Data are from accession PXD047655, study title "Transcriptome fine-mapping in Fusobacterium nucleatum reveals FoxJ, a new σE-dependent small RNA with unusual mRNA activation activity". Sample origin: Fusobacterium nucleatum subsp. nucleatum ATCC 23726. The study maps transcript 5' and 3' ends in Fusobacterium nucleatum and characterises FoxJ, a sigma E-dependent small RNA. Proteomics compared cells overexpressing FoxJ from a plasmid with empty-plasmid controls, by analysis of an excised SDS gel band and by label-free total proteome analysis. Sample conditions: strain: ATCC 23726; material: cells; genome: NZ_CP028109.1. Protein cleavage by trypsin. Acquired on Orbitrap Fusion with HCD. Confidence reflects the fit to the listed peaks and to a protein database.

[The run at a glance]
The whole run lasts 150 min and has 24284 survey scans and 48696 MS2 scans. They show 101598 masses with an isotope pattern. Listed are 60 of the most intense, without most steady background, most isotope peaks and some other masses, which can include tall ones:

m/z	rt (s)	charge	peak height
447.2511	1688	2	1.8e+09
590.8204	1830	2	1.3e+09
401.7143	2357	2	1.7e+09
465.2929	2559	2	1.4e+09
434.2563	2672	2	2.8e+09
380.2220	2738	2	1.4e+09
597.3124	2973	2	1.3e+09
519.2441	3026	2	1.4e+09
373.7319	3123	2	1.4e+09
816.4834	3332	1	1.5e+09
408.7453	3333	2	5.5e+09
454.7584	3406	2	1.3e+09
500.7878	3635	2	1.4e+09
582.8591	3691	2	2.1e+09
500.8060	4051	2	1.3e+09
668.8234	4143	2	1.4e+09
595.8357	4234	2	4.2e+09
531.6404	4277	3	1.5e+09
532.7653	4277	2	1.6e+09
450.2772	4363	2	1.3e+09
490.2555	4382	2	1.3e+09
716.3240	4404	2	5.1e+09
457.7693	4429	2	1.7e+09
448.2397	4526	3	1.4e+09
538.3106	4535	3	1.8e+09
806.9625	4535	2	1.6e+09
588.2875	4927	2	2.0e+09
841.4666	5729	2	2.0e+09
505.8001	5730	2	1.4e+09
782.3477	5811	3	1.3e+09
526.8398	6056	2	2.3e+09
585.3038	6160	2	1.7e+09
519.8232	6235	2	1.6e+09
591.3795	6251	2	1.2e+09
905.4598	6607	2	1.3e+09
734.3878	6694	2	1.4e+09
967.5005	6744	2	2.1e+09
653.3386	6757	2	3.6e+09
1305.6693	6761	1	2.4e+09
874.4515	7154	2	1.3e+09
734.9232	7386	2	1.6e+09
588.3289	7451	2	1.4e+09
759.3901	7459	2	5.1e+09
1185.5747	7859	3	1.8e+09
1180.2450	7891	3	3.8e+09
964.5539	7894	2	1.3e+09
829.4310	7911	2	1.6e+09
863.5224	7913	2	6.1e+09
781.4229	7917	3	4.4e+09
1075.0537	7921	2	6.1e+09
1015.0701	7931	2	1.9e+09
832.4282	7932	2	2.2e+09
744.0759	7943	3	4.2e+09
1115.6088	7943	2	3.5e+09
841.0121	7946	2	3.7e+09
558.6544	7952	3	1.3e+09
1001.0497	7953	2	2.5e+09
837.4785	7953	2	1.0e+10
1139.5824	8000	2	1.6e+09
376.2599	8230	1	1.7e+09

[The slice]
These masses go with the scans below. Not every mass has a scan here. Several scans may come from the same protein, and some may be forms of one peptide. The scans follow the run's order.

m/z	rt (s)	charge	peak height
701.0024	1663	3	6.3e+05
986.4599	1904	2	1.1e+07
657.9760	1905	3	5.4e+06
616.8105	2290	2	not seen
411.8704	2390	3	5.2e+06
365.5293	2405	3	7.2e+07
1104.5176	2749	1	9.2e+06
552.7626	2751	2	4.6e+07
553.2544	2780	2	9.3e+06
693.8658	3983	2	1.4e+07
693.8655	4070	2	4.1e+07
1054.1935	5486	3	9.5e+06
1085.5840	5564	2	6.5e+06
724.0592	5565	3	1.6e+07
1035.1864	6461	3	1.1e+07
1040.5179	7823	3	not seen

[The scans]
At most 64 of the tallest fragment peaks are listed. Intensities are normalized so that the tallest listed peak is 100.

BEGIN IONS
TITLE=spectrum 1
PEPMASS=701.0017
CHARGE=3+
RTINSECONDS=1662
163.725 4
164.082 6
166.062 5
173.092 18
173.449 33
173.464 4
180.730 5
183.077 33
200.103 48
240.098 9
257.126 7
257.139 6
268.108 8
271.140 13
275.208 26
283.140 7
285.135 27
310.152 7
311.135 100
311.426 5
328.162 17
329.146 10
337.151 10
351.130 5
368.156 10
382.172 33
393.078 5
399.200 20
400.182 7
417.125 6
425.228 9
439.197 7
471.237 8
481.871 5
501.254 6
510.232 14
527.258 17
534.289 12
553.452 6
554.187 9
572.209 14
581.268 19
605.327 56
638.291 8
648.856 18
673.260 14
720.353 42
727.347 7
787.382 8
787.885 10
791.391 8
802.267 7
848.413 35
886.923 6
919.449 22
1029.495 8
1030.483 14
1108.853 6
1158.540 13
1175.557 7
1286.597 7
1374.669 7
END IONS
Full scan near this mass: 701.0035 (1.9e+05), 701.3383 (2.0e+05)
Best candidate: EAQAQAQAQQQAGAN(deam)AGSDKK
Estimated probability: 99%
Fragment matches:
173.092,a2
183.077,b2-H2O
200.103,int. AQ
257.126,int. QQ
271.140,int. AQA
275.208,y2
311.135,b3-H2O
328.162,int. QAQ
329.146,b3
382.172,b4-H2O
399.200,int. AQAQ
400.182,b4
510.232,b5-H2O
534.289,y5
581.268,b6-H2O
605.327,y6
720.353,y7
787.382,y16(2+)
787.885,y16(2+) 13C
791.391,y8
848.413,y9
886.923,y18(2+)
919.449,y10
1029.495,y11-H2O
1030.483,y11-NH3
1158.540,y12-NH3
1175.557,y12
1286.597,y13-NH3
1374.669,y14

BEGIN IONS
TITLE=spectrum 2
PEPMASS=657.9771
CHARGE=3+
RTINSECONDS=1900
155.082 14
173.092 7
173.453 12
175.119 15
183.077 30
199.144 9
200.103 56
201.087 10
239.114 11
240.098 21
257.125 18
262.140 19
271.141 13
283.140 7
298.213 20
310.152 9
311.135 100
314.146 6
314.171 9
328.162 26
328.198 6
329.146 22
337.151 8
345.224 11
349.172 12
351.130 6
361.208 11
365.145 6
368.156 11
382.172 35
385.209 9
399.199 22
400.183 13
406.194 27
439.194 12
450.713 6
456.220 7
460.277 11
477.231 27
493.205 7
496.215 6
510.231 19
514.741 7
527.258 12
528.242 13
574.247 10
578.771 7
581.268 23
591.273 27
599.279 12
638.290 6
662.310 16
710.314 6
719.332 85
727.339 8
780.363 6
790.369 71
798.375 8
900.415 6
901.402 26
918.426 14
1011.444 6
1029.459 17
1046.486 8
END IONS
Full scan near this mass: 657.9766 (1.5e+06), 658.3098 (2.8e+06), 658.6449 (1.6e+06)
Relative to scan 1, this peptide measures about 129.07 Da lighter. The peaks in common include that scan's b3 and b4. Moved by the same mass: that scan's y7 to 591.273 (y6 here), y8 to 662.310 (y7 here), y9 to 719.332 (y8 here), y10 to 790.369 (y9 here), y12 to 1046.486 (y11 here).
Best candidate: EAQAQAQAQQQAGANAGSDK
Estimated probability: 99%
Fragment matches:
173.092,a2
183.077,b2-H2O
200.103,int. AQ
201.087,b2
257.125,int. QQ
262.140,y2
271.141,int. AQA
311.135,b3-H2O
314.146,int. AGAN
328.162,int. QAQ
329.146,b3
349.172,y3
382.172,b4-H2O
399.199,int. AQAQ
400.183,b4
406.194,y4
450.713,y10-H2O(2+)
456.220,int. QAQQ
477.231,y5
510.231,b5-H2O
514.741,y11-H2O(2+)
528.242,b5
574.247,y6-NH3
578.771,y12-H2O(2+)
581.268,b6-H2O
591.273,y6
599.279,b6
662.310,y7
710.314,b7-NH3
719.332,y8
727.339,b7
780.363,b8-H2O
790.369,y9
798.375,b8
900.415,y10-H2O
901.402,y10-NH3
918.426,y10
1029.459,y11-NH3
1046.486,y11

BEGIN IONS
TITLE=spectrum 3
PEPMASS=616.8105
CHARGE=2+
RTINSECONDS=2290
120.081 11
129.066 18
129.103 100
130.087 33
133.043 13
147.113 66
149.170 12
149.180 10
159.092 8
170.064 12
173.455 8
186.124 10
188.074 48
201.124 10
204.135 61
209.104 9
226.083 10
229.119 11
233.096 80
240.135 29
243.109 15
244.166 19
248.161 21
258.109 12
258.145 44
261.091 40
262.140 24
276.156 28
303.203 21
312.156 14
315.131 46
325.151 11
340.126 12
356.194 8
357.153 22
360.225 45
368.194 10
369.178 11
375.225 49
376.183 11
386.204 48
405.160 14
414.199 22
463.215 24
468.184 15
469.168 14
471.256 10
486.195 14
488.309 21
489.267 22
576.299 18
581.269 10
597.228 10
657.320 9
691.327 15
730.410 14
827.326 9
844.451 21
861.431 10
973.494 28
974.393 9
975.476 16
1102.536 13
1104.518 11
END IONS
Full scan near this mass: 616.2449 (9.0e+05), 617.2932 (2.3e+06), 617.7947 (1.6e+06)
Best candidate: KENGIDLSNDK
Estimated probability: 99%
Fragment matches:
129.103,y1-H2O
130.087,y1-NH3
147.113,y1
240.135,b2-H2O
258.145,b2
262.140,y2
376.183,y3
414.199,int. ENGI
463.215,y4
576.299,y5
657.320,b6
691.327,y6
861.431,y8
975.476,y9
1104.518,y10
Apparently also in the isolation window: MEENNQIVEK (2+), giving b2 261.091, y2 276.156, y3 375.225, y4 488.309, y6 730.410, y7 844.451, y8 973.494, y9 1102.536

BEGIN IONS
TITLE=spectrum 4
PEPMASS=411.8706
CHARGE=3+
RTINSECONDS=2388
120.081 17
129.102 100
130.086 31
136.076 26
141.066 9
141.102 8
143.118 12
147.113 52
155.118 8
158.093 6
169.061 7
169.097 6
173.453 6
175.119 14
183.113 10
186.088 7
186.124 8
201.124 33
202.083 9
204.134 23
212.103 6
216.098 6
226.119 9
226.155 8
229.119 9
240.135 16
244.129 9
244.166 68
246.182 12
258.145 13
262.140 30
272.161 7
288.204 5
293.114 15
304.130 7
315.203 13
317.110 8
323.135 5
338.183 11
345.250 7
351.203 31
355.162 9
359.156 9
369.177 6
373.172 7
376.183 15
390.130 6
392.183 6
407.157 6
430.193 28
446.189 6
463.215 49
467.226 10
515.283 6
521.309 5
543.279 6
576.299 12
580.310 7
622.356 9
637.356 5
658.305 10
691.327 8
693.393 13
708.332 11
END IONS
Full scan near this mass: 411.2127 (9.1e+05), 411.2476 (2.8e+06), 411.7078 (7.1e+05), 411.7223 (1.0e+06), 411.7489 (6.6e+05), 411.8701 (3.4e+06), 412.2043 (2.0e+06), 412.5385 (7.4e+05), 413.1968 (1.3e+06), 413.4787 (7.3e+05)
Against scan 3, this peptide measures about 0.98 Da heavier. Recurring here: that scan's b2, y1, y2, y3, y4, y5 and y6. Moved by the same mass: scan 3's b6 to 658.305.
Best candidate: KEN(deam)GIDLSNDK
Estimated probability: 99%
Fragment matches:
129.102,y1-H2O
130.086,y1-NH3
147.113,y1
240.135,b2-H2O
244.129,y2-H2O
258.145,b2
262.140,y2
317.110,int. SND
355.162,b3-H2O
359.156,y3-NH3
373.172,b3
376.183,y3
430.193,b4
446.189,y4-NH3
463.215,y4
515.283,a5
543.279,b5
576.299,y5
658.305,b6
691.327,y6

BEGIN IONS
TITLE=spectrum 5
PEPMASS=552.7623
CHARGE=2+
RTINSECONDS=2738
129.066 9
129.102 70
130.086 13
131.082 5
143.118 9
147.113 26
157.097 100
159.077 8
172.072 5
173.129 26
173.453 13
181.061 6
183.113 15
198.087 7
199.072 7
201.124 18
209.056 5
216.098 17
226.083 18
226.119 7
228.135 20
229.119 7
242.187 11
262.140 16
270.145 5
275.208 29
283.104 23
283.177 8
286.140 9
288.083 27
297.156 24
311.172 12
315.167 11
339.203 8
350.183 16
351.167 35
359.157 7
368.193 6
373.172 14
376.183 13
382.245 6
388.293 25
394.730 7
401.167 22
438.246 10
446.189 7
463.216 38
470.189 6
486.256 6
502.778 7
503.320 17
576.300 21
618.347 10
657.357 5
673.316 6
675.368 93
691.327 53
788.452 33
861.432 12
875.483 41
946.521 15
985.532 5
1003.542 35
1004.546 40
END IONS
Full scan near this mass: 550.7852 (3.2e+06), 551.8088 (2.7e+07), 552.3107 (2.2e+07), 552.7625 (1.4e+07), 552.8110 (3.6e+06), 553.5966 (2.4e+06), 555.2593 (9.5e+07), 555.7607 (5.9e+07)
Relative to scan 3, the neutral mass is about 128.10 Da lighter. The peaks in common include scan 3's y1, y2, y3, y4, y5, y6 and y8.
Best candidate: ENGIDLSNDK
Estimated probability: 99%
Fragment matches:
129.102,y1-H2O
130.086,y1-NH3
147.113,y1
216.098,a2
226.083,b2-H2O
262.140,y2
283.104,b3-H2O
286.140,int. GID
359.157,y3-NH3
376.183,y3
446.189,y4-NH3
463.216,y4
576.300,y5
673.316,y6-H2O
691.327,y6
861.432,y8
Apparently also in the isolation window: VGASIGDDLKK (2+), giving b2 157.097, b3 228.135, y2 275.208, b4 315.167, y3 388.293, y4 503.320, y5 618.347, y6 675.368, y7 788.452, y8 875.483, y9 946.521, y10 1003.542

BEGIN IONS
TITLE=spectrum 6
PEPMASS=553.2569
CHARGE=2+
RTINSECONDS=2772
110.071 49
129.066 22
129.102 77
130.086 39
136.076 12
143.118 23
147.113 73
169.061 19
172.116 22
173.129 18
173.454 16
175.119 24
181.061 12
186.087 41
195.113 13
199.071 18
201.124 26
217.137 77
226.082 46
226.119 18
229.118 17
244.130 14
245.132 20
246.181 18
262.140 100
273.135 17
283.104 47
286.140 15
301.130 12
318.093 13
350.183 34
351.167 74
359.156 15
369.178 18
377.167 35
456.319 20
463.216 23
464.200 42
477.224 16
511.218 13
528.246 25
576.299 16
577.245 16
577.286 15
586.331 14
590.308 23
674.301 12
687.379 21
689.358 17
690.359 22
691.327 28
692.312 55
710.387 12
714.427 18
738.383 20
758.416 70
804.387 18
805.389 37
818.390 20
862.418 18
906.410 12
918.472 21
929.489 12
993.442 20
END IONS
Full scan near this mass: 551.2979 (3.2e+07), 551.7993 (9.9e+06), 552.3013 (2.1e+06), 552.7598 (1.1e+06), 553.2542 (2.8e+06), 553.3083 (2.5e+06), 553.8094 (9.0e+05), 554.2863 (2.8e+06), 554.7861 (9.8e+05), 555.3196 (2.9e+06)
Relative to scan 5, this peptide measures about 0.99 Da heavier. Recurring here: scan 5's y1 and y2. Moved by the same mass: that scan's y3 to 377.167, y4 to 464.200, y5 to 577.286, y6 to 692.312, y8 to 862.418.
Best candidate: ENGIDLSN(deam)DK
Estimated probability: 99%
Fragment matches:
129.102,y1-H2O
130.086,y1-NH3
147.113,y1
226.082,b2-H2O
244.130,y2-H2O
262.140,y2
283.104,b3-H2O
286.140,int. GID
318.093,int. SN(deam)D
359.156,y3-H2O
377.167,y3
464.200,y4
511.218,b5-H2O
577.286,y5
674.301,y6-H2O
692.312,y6
805.389,y7
862.418,y8

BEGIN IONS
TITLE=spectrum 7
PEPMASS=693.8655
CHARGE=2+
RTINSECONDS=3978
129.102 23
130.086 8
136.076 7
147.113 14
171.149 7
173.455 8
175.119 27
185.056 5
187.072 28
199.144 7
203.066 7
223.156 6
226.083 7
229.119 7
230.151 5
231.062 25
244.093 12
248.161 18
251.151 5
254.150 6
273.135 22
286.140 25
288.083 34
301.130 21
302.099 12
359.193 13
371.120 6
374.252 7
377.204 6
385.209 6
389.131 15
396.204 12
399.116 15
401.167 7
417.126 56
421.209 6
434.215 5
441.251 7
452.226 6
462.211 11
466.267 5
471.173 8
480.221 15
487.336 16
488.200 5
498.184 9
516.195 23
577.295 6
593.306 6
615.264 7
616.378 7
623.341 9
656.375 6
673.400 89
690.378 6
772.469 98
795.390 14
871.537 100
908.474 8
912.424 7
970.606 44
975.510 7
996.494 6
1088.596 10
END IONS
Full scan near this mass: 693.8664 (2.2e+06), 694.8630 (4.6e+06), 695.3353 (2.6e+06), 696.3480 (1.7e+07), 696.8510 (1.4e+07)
Best candidate: DN(deam)GEVVVGEIAKR
Estimated probability: 98%
Fragment matches:
171.149,int. VV-CO
175.119,y1
187.072,int. GE
199.144,int. VV
203.066,a2
229.119,int. EV
231.062,b2
286.140,int. GEV
288.083,b3
302.099,int. N(deam)GE
374.252,y3
385.209,int. GEVV
389.131,a4
399.116,b4-H2O
401.167,int. N(deam)GEV
417.126,b4
487.336,y4
488.200,a5
498.184,b5-H2O
516.195,b5
615.264,b6
616.378,y5
656.375,y6-NH3
673.400,y6
772.469,y7
871.537,y8
970.606,y9

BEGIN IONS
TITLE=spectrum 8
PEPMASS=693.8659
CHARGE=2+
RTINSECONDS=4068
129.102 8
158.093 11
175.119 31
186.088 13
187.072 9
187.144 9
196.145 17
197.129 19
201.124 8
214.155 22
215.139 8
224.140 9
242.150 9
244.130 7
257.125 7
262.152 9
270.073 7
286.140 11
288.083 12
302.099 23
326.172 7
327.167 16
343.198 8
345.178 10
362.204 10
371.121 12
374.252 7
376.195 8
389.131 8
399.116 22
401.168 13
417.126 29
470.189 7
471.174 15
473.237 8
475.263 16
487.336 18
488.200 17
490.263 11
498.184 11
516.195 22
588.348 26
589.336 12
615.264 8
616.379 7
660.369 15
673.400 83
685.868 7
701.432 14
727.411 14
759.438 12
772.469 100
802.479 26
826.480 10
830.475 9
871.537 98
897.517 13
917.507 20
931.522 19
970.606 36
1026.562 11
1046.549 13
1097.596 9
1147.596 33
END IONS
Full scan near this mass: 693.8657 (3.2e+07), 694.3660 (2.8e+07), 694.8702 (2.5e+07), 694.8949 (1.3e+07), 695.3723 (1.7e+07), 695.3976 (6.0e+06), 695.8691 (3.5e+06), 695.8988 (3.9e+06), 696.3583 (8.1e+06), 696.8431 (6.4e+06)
Same precursor as scan 7, but 2 min later. The peaks in common include scan 7's y1, y3, y4, y5, y6, y7, y8 and y9.
Best candidate: DN(deam)GEVVVGEIAKR
Estimated probability: 95%
Fragment matches:
158.093,y1-NH3
175.119,y1
187.072,int. GE
270.073,b3-H2O
286.140,int. GEV
288.083,b3
302.099,int. N(deam)GE
374.252,y3
389.131,a4
399.116,b4-H2O
401.168,int. N(deam)GEV
417.126,b4
487.336,y4
488.200,a5
498.184,b5-H2O
516.195,b5
615.264,b6
616.379,y5
673.400,y6
772.469,y7
871.537,y8
970.606,y9

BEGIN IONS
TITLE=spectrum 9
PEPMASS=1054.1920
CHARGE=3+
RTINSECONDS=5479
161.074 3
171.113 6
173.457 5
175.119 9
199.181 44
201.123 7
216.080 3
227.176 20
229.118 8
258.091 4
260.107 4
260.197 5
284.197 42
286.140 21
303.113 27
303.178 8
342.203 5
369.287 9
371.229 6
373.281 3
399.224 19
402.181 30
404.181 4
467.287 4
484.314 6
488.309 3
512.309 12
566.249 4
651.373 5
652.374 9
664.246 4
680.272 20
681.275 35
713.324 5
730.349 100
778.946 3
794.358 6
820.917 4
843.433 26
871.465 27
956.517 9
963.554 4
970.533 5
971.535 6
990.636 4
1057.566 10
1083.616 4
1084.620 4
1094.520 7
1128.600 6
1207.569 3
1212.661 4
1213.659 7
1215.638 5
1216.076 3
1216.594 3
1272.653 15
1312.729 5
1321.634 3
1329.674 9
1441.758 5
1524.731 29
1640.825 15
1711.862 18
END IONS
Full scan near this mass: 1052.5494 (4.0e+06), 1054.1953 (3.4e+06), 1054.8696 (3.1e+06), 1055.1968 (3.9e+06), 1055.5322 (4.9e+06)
Best candidate: IIGIDLGTTNSC(cam)VAVM(cam)EGGSATIIPNSEGAR
Estimated probability: 25%
Competing matches: something else - 75%
Fragment matches:
171.113,int. IG
175.119,y1
199.181,a2
201.123,int. ID-CO
227.176,b2
229.118,int. ID
260.107,int. C(cam)V
284.197,b3
286.140,int. GID
303.178,y3
342.203,int. IDL
399.224,int. IGID
404.181,int. TTNS
484.314,a5
512.309,b5
713.324,y7-NH3
730.349,y7
843.433,y8
956.517,y9
1057.566,y10
1128.600,y11
1215.638,y12
1272.653,y13
1329.674,y14

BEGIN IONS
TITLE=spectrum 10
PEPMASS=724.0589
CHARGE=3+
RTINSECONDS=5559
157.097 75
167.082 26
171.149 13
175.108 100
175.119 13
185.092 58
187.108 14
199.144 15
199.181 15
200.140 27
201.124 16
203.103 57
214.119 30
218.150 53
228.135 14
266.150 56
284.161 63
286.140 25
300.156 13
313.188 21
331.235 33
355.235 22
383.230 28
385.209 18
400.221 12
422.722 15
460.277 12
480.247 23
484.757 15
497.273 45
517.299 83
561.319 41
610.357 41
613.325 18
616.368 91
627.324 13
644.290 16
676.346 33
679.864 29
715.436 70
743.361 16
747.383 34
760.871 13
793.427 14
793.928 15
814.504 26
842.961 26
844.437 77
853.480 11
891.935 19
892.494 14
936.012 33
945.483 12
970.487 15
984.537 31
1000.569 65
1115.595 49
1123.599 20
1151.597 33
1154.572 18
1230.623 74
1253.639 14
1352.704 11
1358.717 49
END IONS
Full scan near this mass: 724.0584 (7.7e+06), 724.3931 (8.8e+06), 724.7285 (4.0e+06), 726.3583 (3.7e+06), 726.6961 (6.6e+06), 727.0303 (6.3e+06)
Best candidate: TTPSVVNIKDN(deam)GEVVVGEIAK
Estimated probability: 99%
Fragment matches:
157.097,int. VG
171.149,int. VV-CO
175.108,a2
185.092,b2-H2O
187.108,int. SV
199.144,int. VV
200.140,y2-H2O
201.124,y2-NH3
203.103,b2
214.119,int. VN
218.150,y2
228.135,int. NI
266.150,int. PSV-H2O
284.161,int. PSV
286.140,int. TPS
300.156,b3
313.188,int. VVN
331.235,y3
355.235,int. VVVG
383.230,int. PSVV
385.209,int. TPSV
400.221,int. SVVN
460.277,y4
497.273,int. PSVVN
517.299,y5
610.357,int. PSVVNI
616.368,y6
679.864,y13(2+)
715.436,y7
793.427,y15(2+)
793.928,y15(2+) 13C
814.504,y8
842.961,y16(2+)
892.494,y17(2+)
936.012,y18(2+)
984.537,y19(2+)
1000.569,y10
1115.595,y11
1230.623,y12
1358.717,y13

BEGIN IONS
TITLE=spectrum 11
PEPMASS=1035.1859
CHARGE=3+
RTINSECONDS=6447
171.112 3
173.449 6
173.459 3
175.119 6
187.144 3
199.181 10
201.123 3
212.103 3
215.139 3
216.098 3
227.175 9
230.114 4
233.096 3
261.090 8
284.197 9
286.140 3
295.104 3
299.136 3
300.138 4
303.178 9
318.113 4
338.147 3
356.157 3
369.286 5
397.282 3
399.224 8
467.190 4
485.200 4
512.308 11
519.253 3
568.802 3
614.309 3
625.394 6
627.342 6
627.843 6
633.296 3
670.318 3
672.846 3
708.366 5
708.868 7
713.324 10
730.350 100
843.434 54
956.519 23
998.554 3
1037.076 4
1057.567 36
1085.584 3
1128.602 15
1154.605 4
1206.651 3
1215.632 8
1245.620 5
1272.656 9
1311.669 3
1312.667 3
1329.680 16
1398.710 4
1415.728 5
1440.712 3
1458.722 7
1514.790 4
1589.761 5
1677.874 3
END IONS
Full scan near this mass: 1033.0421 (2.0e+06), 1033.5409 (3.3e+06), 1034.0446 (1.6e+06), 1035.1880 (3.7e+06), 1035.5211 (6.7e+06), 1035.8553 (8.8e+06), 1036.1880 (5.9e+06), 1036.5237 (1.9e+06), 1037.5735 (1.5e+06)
Best candidate: IIGIDLGTTNSC(cam)VAVMEGGSATIIPNSEGAR
Estimated probability: 99%
Fragment matches:
171.112,int. IG
175.119,y1
187.144,int. TI-CO
199.181,a2
212.103,int. PN
215.139,int. TI
216.098,int. TN
227.175,b2
233.096,int. ME-CO
261.090,int. ME
284.197,b3
286.140,int. GID
299.136,int. PNS
303.178,y3
318.113,int. MEG
369.286,a4
397.282,b4
399.224,int. IGID
485.200,int. PNSEG
512.308,b5
519.253,y5
625.394,b6
633.296,y6
713.324,y7-NH3
730.350,y7
843.434,y8
956.519,y9
998.554,b10
1057.567,y10
1085.584,b11
1128.602,y11
1215.632,y12
1245.620,b12
1272.656,y13
1311.669,y14-H2O
1312.667,y14-H2O 13C
1329.680,y14
1415.728,b14
1440.712,y15-H2O
1458.722,y15
1514.790,b15
1589.761,y16

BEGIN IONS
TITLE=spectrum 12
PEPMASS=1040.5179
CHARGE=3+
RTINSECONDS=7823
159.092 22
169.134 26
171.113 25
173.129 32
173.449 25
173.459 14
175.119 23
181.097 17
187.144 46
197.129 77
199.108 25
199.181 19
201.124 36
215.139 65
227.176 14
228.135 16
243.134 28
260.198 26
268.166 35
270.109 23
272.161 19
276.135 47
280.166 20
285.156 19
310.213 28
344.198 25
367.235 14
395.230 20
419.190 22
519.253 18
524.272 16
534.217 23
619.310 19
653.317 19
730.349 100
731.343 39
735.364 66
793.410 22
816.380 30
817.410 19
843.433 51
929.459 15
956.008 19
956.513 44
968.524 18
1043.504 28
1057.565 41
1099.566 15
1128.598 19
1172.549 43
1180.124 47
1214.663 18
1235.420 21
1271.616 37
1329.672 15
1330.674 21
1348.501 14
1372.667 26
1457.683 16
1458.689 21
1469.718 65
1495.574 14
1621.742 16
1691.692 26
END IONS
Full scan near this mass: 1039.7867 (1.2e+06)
Against scan 11, this peptide measures about 16.00 Da heavier. Recurring here: scan 11's y1, y5, y7, y8, y9, y10, y11 and y14.
Best candidate: IIGIDLGTTNSC(cam)VAVM(ox)EGGSATIIPNSEGAR
Estimated probability: 90%
Fragment matches:
175.119,y1
199.181,a2
227.176,b2
519.253,y5
730.349,y7
843.433,y8
929.459,y19-NH3(2+)
956.513,y9
1057.565,y10
1128.598,y11
1329.672,y14
1330.674,y14 13C

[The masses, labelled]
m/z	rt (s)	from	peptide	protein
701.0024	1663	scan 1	EAQAQAQAQQQAGAN(deam)AGSDKK	a variant or close relative of dnaK
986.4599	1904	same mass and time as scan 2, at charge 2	EAQAQAQAQQQAGANAGSDK	a variant or close relative of dnaK
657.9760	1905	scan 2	EAQAQAQAQQQAGANAGSDK	a variant or close relative of dnaK
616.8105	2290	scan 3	KENGIDLSNDK	a variant or close relative of dnaK
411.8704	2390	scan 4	KEN(deam)GIDLSNDK	a variant or close relative of dnaK
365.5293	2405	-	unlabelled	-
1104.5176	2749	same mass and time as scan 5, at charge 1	ENGIDLSNDK	a variant or close relative of dnaK
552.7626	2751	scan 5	ENGIDLSNDK	a variant or close relative of dnaK
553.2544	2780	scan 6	ENGIDLSN(deam)DK	a variant or close relative of dnaK
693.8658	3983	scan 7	DN(deam)GEVVVGEIAKR	dnaK
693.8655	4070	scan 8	DN(deam)GEVVVGEIAKR	dnaK
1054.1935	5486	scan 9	IIGIDLGTTNSC(cam)VAVM(cam)EGGSATIIPNSEGAR (only a guess)	dnaK, if the peptide is right
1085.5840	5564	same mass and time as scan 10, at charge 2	TTPSVVNIKDN(deam)GEVVVGEIAK	dnaK
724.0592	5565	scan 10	TTPSVVNIKDN(deam)GEVVVGEIAK	dnaK
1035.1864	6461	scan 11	IIGIDLGTTNSC(cam)VAVMEGGSATIIPNSEGAR	dnaK
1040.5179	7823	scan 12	IIGIDLGTTNSC(cam)VAVM(ox)EGGSATIIPNSEGAR	dnaK

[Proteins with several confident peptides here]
- Scans 1, 2, 3, 4, 5, 6, 7, 8, 10, 11 and 12: 7 peptides of Chaperone protein DnaK (dnaK, Q8RH05) or of its close relatives. Scan 9 may belong here too.